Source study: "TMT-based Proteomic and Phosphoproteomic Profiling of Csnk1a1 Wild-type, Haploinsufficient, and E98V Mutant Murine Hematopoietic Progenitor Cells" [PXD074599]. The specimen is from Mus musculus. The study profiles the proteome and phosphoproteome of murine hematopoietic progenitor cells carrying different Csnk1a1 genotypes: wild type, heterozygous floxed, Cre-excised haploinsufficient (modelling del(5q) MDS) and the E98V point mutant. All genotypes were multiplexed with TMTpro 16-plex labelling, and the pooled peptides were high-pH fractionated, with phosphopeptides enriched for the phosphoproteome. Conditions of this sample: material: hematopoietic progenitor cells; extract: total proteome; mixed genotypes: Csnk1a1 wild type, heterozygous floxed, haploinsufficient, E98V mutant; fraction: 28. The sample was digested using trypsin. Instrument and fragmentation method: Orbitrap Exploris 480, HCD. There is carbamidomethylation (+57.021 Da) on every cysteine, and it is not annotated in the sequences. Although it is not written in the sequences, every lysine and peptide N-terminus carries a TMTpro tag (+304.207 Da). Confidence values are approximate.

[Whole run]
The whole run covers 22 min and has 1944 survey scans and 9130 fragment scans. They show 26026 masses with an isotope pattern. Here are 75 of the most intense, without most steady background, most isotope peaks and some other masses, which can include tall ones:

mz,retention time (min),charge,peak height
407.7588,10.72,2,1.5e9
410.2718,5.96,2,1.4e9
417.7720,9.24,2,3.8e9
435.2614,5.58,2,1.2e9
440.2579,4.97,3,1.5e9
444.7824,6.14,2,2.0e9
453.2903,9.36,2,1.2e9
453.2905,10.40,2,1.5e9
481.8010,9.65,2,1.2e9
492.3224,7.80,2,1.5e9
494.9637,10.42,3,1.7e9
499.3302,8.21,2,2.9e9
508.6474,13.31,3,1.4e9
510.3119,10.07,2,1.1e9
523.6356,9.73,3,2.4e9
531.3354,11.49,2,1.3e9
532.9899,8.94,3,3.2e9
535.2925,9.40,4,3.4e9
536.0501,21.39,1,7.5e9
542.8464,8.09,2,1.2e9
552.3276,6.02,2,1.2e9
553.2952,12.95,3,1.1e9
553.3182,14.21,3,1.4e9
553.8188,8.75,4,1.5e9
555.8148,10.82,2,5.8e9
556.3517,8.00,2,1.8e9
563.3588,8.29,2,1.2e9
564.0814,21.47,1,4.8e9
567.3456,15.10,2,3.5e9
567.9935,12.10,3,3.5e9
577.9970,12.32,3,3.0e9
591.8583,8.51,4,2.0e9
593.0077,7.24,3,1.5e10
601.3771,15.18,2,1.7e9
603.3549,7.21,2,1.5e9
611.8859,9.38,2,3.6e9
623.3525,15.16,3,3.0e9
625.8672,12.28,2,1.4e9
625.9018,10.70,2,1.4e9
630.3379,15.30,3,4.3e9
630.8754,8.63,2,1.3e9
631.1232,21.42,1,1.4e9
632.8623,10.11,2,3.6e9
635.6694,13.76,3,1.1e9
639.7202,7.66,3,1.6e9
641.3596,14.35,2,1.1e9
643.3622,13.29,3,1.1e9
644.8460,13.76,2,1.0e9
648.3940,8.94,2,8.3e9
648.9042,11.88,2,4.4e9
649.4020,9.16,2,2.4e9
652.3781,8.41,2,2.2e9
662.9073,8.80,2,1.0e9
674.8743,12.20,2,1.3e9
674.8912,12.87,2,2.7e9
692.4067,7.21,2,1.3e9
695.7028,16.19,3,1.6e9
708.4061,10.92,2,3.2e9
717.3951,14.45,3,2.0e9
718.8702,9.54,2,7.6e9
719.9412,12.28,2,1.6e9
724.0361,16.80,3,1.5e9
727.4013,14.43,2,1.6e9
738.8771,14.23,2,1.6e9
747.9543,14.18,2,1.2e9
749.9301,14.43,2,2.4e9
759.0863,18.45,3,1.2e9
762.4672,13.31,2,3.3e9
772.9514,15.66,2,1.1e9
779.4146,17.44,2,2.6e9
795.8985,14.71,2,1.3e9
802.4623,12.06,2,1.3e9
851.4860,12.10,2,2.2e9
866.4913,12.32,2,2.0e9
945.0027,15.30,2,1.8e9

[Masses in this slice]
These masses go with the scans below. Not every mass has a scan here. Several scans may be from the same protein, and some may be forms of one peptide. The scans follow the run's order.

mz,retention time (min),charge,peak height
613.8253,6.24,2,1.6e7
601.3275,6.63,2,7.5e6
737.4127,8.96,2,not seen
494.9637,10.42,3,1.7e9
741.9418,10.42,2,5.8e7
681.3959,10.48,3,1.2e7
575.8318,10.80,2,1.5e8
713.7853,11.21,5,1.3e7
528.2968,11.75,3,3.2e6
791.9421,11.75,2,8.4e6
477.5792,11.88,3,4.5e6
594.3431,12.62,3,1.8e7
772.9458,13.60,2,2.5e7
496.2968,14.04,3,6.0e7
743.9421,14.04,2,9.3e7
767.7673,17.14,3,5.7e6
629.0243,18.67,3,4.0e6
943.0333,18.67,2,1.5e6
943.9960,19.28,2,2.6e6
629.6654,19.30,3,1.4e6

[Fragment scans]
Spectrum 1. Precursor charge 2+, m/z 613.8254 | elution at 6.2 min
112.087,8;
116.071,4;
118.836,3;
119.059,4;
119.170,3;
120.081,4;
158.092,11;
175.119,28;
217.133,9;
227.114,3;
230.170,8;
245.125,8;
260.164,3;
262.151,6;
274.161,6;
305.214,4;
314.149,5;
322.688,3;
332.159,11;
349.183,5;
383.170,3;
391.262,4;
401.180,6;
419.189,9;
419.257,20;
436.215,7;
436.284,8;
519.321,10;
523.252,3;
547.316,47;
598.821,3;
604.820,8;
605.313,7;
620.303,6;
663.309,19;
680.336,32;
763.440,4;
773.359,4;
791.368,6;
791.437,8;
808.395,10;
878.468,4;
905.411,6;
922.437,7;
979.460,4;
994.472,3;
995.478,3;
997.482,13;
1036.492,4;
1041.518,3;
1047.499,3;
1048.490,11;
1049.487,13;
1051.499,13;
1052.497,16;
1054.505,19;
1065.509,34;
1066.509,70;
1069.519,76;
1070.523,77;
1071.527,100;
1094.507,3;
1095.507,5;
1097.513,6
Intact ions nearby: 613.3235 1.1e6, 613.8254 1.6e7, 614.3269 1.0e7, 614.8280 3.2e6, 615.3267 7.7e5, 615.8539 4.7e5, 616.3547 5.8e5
Putative peptide: NQPFSSSR (prob. 0.99)
Protein: Poly(A) RNA polymerase, mitochondrial (Mtpap, Q9D0D3)
Labelled peaks: {"y1": 175.119, "y2": 262.151, "y3": 349.183, "y4": 436.215, "y6": 680.336, "y7": 808.395, "b1": 419.257, "b2": 547.316, "b4": 791.437, "b5": 878.468, "y1-NH3": 158.092, "y2-NH3": 245.125, "y3-NH3": 332.159, "y4-NH3": 419.189, "y6-NH3": 663.309, "y7-NH3": 791.368, "a1": 391.262, "a2": 519.321, "a4": 763.440, "prec-H2O²⁺": 604.820, "prec-NH3²⁺": 605.313, "R-NH3 immonium": 112.087, "F immonium": 120.081, "whole tag": 305.214}

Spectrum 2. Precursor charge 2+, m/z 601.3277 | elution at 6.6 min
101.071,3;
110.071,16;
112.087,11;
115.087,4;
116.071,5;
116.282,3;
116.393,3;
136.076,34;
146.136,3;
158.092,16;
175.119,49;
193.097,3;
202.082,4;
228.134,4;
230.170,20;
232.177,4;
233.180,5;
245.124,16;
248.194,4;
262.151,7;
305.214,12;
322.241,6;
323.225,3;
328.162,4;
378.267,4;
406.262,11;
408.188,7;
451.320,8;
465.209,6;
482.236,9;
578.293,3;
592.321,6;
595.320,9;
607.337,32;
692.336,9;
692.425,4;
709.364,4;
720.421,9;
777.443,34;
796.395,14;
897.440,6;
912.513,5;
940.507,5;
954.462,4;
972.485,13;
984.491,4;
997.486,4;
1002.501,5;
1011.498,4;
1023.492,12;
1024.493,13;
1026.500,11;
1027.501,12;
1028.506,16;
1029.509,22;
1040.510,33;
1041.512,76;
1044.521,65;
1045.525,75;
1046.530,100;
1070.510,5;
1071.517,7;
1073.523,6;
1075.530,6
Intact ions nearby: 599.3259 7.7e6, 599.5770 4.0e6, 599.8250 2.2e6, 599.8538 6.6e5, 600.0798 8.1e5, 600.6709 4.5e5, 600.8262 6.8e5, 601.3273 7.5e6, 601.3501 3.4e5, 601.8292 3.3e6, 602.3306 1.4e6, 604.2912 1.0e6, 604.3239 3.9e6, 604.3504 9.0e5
Putative peptide: TSNLGYSR (prob. 0.99)
Protein: Zinc finger protein Pegasus (Ikzf5, Q8BU00)
Labelled peaks: {"y1": 175.119, "y2": 262.151, "y4": 482.236, "y5": 595.320, "y6": 709.364, "y7": 796.395, "b1": 406.262, "b3": 607.337, "b4": 720.421, "b5": 777.443, "b6": 940.507, "y1-NH3": 158.092, "y2-NH3": 245.124, "y3-NH3": 408.188, "y4-NH3": 465.209, "y5-NH3": 578.293, "y6-NH3": 692.336, "a1": 378.267, "a4": 692.425, "a6": 912.513, "prec-H2O²⁺": 592.321, "R-NH3 immonium": 112.087, "Y immonium": 136.076, "whole tag": 305.214}

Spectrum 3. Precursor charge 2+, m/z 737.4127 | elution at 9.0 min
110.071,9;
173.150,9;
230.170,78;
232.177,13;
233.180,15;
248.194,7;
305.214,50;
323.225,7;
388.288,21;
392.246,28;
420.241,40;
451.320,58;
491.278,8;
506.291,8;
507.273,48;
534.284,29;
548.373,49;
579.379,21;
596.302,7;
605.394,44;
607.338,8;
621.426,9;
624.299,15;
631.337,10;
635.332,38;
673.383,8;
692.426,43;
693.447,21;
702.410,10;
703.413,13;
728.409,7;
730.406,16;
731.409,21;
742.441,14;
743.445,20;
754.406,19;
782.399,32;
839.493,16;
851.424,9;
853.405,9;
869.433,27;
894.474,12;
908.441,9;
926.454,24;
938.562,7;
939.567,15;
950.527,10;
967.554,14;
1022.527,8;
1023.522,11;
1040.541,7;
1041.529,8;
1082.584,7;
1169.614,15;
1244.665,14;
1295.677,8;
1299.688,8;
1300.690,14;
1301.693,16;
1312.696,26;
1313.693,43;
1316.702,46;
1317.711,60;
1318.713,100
Putative peptide: SDQFSGPK (prob. 0.99)
Protein: PAT complex subunit CCDC47 (Ccdc47, Q9D024)
Labelled peaks: {"y1": 451.320, "y2": 548.373, "y3": 605.394, "y4": 692.426, "y5": 839.493, "y6": 967.554, "y7": 1082.584, "b1": 392.246, "b2": 507.273, "b3": 635.332, "b4": 782.399, "b5": 869.433, "b6": 926.454, "y6-NH3": 950.527, "b5-H2O": 851.424, "b6-H2O": 908.441, "a3": 607.338, "a4": 754.406, "prec-H2O²⁺": 728.409, "whole tag": 305.214}

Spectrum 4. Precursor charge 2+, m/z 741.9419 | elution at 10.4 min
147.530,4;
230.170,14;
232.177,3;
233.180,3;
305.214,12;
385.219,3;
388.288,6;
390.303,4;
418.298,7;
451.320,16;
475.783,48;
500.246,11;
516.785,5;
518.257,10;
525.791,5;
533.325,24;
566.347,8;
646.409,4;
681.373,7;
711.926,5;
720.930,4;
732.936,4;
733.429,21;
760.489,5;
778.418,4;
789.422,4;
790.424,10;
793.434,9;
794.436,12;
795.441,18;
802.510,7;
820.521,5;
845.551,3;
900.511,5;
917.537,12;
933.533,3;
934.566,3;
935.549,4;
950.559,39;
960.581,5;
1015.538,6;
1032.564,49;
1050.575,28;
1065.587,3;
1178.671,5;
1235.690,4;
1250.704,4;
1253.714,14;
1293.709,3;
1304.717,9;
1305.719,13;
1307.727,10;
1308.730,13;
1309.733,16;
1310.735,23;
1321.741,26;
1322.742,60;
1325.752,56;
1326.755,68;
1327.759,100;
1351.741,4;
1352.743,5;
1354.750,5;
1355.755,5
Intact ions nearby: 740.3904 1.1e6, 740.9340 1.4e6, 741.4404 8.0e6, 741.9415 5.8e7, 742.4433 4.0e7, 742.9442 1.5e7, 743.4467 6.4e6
Putative peptide: LDLRDDK (prob. 0.98)
Protein: Ras-related C3 botulinum toxin substrate 1 (Rac1, P63001) (or a close relative)
Labelled peaks: {"y1": 451.320, "y2": 566.347, "y3": 681.373, "y5": 950.559, "y5²⁺": 475.783, "y6": 1065.587, "b1": 418.298, "b2": 533.325, "b3": 646.409, "b4": 802.510, "b5": 917.537, "b6": 1032.564, "b6²⁺": 516.785, "y5-NH3": 933.533, "b5-NH3": 900.511, "b6-NH3": 1015.538, "a1": 390.303, "prec-H2O²⁺": 732.936, "prec-NH3²⁺": 733.429, "int. DLR": 385.219, "int. DLRD": 500.246, "whole tag": 305.214}

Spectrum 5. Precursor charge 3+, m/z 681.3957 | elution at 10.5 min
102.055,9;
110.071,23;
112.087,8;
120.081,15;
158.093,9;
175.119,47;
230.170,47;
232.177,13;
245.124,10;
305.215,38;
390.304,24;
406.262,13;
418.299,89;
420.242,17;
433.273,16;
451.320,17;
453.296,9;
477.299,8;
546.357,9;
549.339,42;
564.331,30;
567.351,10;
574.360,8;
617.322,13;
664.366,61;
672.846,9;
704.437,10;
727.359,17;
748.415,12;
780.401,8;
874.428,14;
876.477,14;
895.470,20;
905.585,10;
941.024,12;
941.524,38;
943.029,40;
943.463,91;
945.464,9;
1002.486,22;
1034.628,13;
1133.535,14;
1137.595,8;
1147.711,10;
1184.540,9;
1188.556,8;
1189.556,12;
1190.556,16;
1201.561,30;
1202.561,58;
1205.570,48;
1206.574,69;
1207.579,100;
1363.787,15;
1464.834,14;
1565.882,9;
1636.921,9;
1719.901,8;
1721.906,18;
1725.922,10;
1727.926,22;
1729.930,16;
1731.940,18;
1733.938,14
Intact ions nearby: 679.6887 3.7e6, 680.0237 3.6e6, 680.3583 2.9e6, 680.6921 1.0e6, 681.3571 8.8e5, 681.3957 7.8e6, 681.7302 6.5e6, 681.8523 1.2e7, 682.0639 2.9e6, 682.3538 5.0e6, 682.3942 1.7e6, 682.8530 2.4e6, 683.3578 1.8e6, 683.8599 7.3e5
Putative peptide: TATTSELEAINKR (prob. 0.99)
Protein: Structural maintenance of chromosomes protein 3 (Smc3, Q9CW03)
Labelled peaks: {"y1": 175.119, "y5": 905.585, "y5²⁺": 453.296, "y6": 1034.628, "y7": 1147.711, "y7²⁺": 574.360, "y9": 1363.787, "y10": 1464.834, "y11": 1565.882, "y12": 1636.921, "b1": 406.262, "b2": 477.299, "b6": 895.470, "b8": 1137.595, "y1-NH3": 158.093, "y3-NH3": 704.437, "b5-H2O": 748.415, "E immonium": 102.055, "R-NH3 immonium": 112.087, "whole tag": 305.215}

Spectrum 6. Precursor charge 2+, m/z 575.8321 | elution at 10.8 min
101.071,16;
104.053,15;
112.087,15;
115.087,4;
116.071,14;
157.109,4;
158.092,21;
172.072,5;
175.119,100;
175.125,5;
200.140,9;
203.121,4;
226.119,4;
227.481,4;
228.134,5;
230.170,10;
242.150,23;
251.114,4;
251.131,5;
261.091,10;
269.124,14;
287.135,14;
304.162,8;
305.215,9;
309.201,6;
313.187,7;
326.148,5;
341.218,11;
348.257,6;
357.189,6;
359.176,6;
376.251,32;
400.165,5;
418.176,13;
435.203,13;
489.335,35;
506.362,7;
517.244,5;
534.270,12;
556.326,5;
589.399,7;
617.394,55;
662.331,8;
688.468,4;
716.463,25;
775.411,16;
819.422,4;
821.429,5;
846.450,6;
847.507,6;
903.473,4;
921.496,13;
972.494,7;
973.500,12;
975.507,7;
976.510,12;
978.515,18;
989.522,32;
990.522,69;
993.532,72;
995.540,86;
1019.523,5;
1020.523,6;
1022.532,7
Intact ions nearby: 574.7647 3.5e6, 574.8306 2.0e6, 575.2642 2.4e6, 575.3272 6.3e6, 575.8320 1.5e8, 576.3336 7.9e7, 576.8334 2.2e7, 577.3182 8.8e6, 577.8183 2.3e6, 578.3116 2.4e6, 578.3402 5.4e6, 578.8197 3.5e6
Putative peptide: ALQVMER (prob. 0.99)
Protein: Small ribosomal subunit protein mS27 (Mrps27, Q8BK72)
Labelled peaks: {"y1": 175.119, "y2": 304.162, "y3": 435.203, "y4": 534.270, "y5": 662.331, "y6": 775.411, "b1": 376.251, "b2": 489.335, "b3": 617.394, "b4": 716.463, "b5": 847.507, "y1-H2O": 157.109, "y1-NH3": 158.092, "y2-NH3": 287.135, "y3-NH3": 418.176, "y4-NH3": 517.244, "a1": 348.257, "a3": 589.399, "a4": 688.468, "int. LQV": 341.218, "int. QVM": 359.176, "Q immonium": 101.071, "M immonium": 104.053, "R-NH3 immonium": 112.087, "whole tag": 305.215}

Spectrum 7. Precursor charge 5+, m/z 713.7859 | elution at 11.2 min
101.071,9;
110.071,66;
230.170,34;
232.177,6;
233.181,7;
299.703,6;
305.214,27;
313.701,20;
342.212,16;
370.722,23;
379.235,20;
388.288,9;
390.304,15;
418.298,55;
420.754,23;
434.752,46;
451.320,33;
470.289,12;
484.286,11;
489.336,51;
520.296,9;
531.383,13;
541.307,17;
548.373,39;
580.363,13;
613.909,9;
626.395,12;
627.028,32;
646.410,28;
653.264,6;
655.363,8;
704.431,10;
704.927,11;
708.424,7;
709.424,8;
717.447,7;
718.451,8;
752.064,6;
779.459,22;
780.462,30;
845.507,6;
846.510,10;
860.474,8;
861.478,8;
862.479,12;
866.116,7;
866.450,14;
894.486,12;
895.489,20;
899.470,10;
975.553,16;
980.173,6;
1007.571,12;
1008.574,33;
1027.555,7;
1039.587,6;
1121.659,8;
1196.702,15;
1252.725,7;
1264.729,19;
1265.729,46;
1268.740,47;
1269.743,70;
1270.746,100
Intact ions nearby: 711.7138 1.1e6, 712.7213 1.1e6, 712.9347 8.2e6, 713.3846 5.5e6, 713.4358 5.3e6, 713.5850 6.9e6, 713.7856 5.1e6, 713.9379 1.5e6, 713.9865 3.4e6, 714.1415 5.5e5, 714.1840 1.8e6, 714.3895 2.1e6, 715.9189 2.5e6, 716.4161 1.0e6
Putative peptide: LAHGGQVNLDMEDHRDEDFVKPK at M+2 (prob. 0.99)
Protein: NSFL1 cofactor p47 (Nsfl1c, Q9CZ44)
Labelled peaks: {"y1": 451.320, "y2": 548.373, "y5²⁺": 613.909, "y10³⁺": 627.028, "y13³⁺": 752.064, "y16³⁺": 866.116, "b1": 418.298, "b2": 489.336, "b3": 626.395, "b3²⁺": 313.701, "b4²⁺": 342.212, "b5²⁺": 370.722, "b6²⁺": 434.752, "b7²⁺": 484.286, "b8²⁺": 541.307, "b10²⁺": 655.363, "a1": 390.304, "Q immonium": 101.071, "H immonium": 110.071, "whole tag": 305.214, "y16³⁺ M+1": 866.450}

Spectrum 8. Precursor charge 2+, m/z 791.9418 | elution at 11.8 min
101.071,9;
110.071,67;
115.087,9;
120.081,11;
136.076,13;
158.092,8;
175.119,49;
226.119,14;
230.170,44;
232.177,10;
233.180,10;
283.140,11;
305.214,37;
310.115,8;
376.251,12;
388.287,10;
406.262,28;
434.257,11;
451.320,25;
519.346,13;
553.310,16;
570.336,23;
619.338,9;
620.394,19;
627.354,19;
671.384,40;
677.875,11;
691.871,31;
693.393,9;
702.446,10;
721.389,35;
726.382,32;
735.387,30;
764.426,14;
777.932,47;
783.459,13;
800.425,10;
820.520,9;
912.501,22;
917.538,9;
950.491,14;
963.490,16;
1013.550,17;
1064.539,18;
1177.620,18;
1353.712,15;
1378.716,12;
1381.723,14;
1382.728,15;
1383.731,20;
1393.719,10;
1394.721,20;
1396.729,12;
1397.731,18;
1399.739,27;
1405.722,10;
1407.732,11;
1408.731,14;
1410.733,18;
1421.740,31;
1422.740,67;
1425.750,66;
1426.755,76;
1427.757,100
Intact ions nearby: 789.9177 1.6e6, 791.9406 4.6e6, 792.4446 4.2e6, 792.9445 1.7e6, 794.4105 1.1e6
Putative peptide: TLTYETPQGLR (prob. 0.99)
Protein: Holliday junction recognition protein (Hjurp, Q6PG16)
Labelled peaks: {"y1": 175.119, "y5": 570.336, "y6": 671.384, "y7": 800.425, "y8": 963.490, "y9": 1064.539, "y10": 1177.620, "b1": 406.262, "b2": 519.346, "b3": 620.394, "b4": 783.459, "b5": 912.501, "b6": 1013.550, "y1-NH3": 158.092, "y5-NH3": 553.310, "int. PQG": 283.140, "Q immonium": 101.071, "Y immonium": 136.076, "whole tag": 305.214}

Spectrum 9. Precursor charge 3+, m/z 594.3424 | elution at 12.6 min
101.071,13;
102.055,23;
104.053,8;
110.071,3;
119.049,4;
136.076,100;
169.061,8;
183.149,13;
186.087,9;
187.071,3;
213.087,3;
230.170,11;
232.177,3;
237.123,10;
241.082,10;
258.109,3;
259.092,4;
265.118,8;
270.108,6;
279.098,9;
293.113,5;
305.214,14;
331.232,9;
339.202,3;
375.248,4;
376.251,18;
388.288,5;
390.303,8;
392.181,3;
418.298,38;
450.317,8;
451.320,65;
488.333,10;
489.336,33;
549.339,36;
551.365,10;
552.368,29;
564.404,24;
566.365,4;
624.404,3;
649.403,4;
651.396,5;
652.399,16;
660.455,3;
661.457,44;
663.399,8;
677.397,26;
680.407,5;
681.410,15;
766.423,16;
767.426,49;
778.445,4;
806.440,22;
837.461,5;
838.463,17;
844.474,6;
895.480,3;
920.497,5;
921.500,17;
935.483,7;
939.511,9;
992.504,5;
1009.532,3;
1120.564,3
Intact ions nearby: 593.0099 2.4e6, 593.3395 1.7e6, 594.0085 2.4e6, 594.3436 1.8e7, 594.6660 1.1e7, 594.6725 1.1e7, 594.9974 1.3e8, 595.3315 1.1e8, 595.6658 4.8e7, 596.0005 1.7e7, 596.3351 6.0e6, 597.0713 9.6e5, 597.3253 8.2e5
Putative peptide: IMQEEGQPLK (prob. 0.99)
Protein: PAT complex subunit CCDC47 (Ccdc47, Q9D024)
Labelled peaks: {"y1": 451.320, "y2": 564.404, "y3": 661.457, "y3²⁺": 331.232, "b1": 418.298, "b2": 549.339, "b3": 677.397, "b4": 806.440, "b5": 935.483, "b6": 992.504, "b7": 1120.564, "a1": 390.303, "a3": 649.403, "a4": 778.445, "int. QPL": 339.202, "Q immonium": 101.071, "E immonium": 102.055, "M immonium": 104.053, "whole tag": 305.214}

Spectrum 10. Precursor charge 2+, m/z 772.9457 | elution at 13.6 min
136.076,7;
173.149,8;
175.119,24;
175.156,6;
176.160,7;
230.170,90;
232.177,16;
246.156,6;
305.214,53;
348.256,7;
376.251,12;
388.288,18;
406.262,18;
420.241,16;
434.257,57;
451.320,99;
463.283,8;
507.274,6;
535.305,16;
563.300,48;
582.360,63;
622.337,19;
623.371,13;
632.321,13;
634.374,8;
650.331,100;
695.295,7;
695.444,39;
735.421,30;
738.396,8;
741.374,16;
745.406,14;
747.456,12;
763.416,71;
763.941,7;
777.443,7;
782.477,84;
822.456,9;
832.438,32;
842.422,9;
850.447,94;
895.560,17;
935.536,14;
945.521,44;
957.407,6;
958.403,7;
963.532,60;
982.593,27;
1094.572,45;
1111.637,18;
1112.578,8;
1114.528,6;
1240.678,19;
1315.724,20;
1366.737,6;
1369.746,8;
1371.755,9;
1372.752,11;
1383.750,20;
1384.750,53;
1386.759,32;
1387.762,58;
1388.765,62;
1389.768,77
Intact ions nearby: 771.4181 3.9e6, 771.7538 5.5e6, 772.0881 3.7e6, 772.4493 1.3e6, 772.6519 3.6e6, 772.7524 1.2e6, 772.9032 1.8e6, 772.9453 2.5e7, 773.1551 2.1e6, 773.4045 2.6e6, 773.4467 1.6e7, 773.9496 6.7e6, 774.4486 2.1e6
Putative peptide: EESISLMK (prob. 0.99)
Protein: Structural maintenance of chromosomes protein 3 (Smc3, Q9CW03)
Labelled peaks: {"y1": 451.320, "y2": 582.360, "y3": 695.444, "y4": 782.477, "y5": 895.560, "y6": 982.593, "y7": 1111.637, "b1": 434.257, "b2": 563.300, "b3": 650.331, "b4": 763.416, "b5": 850.447, "b6": 963.532, "b7": 1094.572, "b3-H2O": 632.321, "b4-H2O": 745.406, "b5-H2O": 832.438, "b6-H2O": 945.521, "a1": 406.262, "a2": 535.305, "a3": 622.337, "a4": 735.421, "a5": 822.456, "a6": 935.536, "prec-H2O²⁺": 763.941, "whole tag": 305.214}

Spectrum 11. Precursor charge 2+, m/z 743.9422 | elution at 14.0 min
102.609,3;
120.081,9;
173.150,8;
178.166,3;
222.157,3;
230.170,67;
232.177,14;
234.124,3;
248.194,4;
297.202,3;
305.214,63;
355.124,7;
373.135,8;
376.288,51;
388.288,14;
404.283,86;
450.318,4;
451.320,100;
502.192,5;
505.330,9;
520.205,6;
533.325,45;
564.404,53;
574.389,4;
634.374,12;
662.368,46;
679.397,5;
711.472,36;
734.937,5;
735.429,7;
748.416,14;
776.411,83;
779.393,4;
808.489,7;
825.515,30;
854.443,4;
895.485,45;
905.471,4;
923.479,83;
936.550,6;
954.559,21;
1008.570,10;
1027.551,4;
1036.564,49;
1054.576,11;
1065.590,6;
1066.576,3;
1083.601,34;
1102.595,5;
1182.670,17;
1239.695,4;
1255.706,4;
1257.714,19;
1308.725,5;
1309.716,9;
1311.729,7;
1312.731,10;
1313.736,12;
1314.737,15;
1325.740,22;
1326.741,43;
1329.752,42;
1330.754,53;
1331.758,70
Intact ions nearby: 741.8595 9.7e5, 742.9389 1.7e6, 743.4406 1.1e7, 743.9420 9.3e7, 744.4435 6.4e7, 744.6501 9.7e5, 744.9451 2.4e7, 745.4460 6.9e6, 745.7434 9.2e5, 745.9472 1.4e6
Putative peptide: VEENFLK (prob. 0.99)
Protein: PAT complex subunit CCDC47 (Ccdc47, Q9D024)
Labelled peaks: {"y1": 451.320, "y2": 564.404, "y3": 711.472, "y4": 825.515, "y5": 954.559, "y6": 1083.601, "b1": 404.283, "b2": 533.325, "b3": 662.368, "b4": 776.411, "b5": 923.479, "b6": 1036.564, "y4-NH3": 808.489, "y5-H2O": 936.550, "y6-H2O": 1065.590, "y6-NH3": 1066.576, "b5-H2O": 905.471, "a1": 376.288, "a2": 505.330, "a3": 634.374, "a4": 748.416, "a5": 895.485, "a6": 1008.570, "prec-H2O²⁺": 734.937, "prec-NH3²⁺": 735.429, "int. EEN-H2O": 355.124, "int. EEN": 373.135, "int. EENF": 520.205, "F immonium": 120.081, "whole tag": 305.214}

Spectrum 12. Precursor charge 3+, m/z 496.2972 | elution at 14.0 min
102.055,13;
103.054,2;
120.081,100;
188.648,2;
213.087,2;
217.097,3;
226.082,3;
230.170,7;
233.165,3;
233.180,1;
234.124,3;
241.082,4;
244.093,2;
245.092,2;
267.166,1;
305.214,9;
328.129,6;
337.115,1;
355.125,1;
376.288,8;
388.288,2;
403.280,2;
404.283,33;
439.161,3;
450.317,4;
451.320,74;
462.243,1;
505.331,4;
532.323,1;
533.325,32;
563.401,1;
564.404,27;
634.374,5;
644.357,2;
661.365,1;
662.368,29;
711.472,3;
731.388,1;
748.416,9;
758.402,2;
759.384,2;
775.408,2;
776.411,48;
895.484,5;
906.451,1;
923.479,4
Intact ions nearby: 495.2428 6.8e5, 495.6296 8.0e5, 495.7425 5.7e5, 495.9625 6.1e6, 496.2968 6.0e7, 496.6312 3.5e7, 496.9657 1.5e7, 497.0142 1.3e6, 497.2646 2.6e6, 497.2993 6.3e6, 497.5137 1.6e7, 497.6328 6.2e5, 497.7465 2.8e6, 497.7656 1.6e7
The same neutral mass as scan 11, at another charge and at about the same time. Recurring here: scan 11's b1, b2, b3, b4, b5, y1, y2 and y3.
Putative peptide: VEENFLK (prob. 0.99)
Protein: PAT complex subunit CCDC47 (Ccdc47, Q9D024)
Labelled peaks: {"y1": 451.320, "y2": 564.404, "y3": 711.472, "b1": 404.283, "b2": 533.325, "b3": 662.368, "b4": 776.411, "b5": 923.479, "b3-H2O": 644.357, "b4-H2O": 758.402, "b4-NH3": 759.384, "b5-NH3": 906.451, "a1": 376.288, "a2": 505.331, "a3": 634.374, "a4": 748.416, "a5": 895.484, "int. EN-H2O": 226.082, "int. EN": 244.093, "E immonium": 102.055, "F immonium": 120.081, "whole tag": 305.214}

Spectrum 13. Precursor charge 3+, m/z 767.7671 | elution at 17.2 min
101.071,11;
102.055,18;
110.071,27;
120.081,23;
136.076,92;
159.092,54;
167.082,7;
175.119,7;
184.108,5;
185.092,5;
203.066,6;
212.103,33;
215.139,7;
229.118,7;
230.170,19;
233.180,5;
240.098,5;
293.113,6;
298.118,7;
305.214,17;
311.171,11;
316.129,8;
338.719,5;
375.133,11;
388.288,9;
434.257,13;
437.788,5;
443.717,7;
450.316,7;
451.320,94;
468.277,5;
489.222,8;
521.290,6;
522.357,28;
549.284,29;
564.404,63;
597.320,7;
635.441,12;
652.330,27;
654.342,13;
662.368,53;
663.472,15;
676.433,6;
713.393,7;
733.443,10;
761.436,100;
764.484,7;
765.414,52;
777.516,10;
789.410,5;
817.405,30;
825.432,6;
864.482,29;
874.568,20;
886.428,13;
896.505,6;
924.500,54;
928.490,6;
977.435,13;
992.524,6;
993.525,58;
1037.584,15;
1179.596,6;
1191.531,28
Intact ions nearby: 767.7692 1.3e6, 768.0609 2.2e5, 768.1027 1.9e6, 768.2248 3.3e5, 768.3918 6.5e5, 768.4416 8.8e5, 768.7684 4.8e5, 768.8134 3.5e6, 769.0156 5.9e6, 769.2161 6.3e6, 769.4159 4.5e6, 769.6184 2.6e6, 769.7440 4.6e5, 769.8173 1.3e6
Putative peptide: EDLVYLTSDSPNVLK (prob. 0.99)
Protein: tRNA methyltransferase 10 homolog A (Trmt10a, Q8C1Z8)
Labelled peaks: {"y1": 451.320, "y2": 564.404, "y3": 663.472, "y4": 777.516, "y5": 874.568, "y5²⁺": 437.788, "b1": 434.257, "b2": 549.284, "b3": 662.368, "b4": 761.436, "b5": 924.500, "b6": 1037.584, "a2": 521.290, "a4": 733.443, "a5": 896.505, "int. SP-H2O": 167.082, "int. PN-CO": 184.108, "int. SP": 185.092, "int. SD": 203.066, "int. PN": 212.103, "int. LT": 215.139, "int. DL": 229.118, "int. PNV": 311.171, "E immonium": 102.055, "Y immonium": 136.076, "whole tag": 305.214}

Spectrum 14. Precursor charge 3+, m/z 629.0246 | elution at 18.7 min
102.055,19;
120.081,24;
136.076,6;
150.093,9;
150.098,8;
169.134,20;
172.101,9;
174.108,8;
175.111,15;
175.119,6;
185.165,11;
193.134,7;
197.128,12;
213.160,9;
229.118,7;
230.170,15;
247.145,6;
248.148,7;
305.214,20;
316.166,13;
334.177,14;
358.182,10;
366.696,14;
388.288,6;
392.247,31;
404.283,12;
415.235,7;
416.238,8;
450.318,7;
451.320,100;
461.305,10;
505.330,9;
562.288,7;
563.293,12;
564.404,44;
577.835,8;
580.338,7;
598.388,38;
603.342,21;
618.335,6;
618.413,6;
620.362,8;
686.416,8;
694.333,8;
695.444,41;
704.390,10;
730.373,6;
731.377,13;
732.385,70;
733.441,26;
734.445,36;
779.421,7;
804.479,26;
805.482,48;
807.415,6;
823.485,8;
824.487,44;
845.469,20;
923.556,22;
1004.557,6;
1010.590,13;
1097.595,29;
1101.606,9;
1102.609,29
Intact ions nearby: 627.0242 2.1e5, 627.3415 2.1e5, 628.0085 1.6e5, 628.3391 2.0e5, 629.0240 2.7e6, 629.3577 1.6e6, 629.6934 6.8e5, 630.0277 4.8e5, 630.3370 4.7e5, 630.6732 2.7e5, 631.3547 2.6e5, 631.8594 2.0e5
Putative peptide: SPNELVDDLFK (prob. 0.99)
Protein: NSFL1 cofactor p47 (Nsfl1c, Q9CZ44)
Labelled peaks: {"y1": 451.320, "y2": 598.388, "b1": 392.247, "b3": 603.342, "b4": 732.385, "b5": 845.469, "a2": 461.305, "a4": 704.390, "E immonium": 102.055, "F immonium": 120.081, "whole tag": 305.214}

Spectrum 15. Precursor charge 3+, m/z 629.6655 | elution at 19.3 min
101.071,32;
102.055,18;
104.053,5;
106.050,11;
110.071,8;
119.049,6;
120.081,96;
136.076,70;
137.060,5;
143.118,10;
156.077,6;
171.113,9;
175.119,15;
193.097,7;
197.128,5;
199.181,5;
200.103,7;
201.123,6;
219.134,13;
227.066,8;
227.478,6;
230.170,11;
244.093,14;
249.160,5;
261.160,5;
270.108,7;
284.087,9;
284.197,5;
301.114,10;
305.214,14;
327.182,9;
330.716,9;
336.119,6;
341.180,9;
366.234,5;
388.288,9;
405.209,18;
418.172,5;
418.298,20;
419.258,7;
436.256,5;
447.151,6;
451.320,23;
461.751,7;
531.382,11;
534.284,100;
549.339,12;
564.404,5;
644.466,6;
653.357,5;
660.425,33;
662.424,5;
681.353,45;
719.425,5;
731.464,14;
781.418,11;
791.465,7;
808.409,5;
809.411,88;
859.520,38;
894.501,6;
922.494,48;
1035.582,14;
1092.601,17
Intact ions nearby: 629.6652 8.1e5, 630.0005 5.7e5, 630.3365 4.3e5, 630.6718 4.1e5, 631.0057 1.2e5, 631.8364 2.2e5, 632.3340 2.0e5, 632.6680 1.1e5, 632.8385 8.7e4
Putative peptide: NDFQLIGIQDGYLS (prob. 0.99)
Protein: Eukaryotic translation initiation factor 5A-1 (Eif5a, P63242)
Labelled peaks: {"y1": 106.050, "y2": 219.134, "b1": 419.258, "b2": 534.284, "b3": 681.353, "b4": 809.411, "b5": 922.494, "b6": 1035.582, "b7": 1092.601, "y2-H2O": 201.123, "a3": 653.357, "a4": 781.418, "a5": 894.501, "int. IG-CO": 143.118, "int. IG": 171.113, "int. QD": 244.093, "int. LIG": 284.197, "int. QDG": 301.114, "int. DGY": 336.119, "Q immonium": 101.071, "F immonium": 120.081, "Y immonium": 136.076, "whole tag": 305.214}

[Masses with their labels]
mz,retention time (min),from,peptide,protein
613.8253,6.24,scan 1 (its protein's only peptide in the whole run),NQPFSSSR,Mtpap (rests on one peptide)
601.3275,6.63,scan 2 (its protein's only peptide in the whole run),TSNLGYSR,Ikzf5 (rests on one peptide)
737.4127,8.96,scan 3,SDQFSGPK,Ccdc47
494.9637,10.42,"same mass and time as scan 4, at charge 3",LDLRDDK,Rac1 (or a close relative)
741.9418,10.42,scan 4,LDLRDDK,Rac1 (or a close relative)
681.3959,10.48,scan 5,TATTSELEAINKR,Smc3
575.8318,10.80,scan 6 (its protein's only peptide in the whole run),ALQVMER,Mrps27 (rests on one peptide)
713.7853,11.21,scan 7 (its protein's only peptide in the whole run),LAHGGQVNLDMEDHRDEDFVKPK at M+2,Nsfl1c (rests on one peptide)
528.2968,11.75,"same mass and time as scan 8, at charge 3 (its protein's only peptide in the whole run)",TLTYETPQGLR,Hjurp (rests on one peptide)
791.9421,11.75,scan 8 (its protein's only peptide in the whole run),TLTYETPQGLR,Hjurp (rests on one peptide)
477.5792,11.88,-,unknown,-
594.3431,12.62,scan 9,IMQEEGQPLK,Ccdc47
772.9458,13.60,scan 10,EESISLMK,Smc3
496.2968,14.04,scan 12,VEENFLK,Ccdc47
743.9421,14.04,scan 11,VEENFLK,Ccdc47
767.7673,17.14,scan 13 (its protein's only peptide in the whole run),EDLVYLTSDSPNVLK,Trmt10a (rests on one peptide)
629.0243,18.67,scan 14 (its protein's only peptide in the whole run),SPNELVDDLFK,Nsfl1c (rests on one peptide)
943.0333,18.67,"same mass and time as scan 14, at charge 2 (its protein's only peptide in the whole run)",SPNELVDDLFK,Nsfl1c (rests on one peptide)
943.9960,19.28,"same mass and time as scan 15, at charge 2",NDFQLIGIQDGYLS,Eif5a
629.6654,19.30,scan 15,NDFQLIGIQDGYLS,Eif5a

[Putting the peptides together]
- Scans 3, 9, 11 and 12: 3 peptides of PAT complex subunit CCDC47 (Ccdc47, Q9D024). These scans cover residues 334-351 and 413-419 of its 483 residues.
- Scans 5 and 10: 2 peptides of Structural maintenance of chromosomes protein 3 (Smc3, Q9CW03). These scans cover residues 173-180 and 860-872 of its 1217 residues.
- Scans 7 and 14: 2 peptides of NSFL1 cofactor p47 (Nsfl1c, Q9CZ44). These scans cover residues 114-124 and 225-247 of its 370 residues.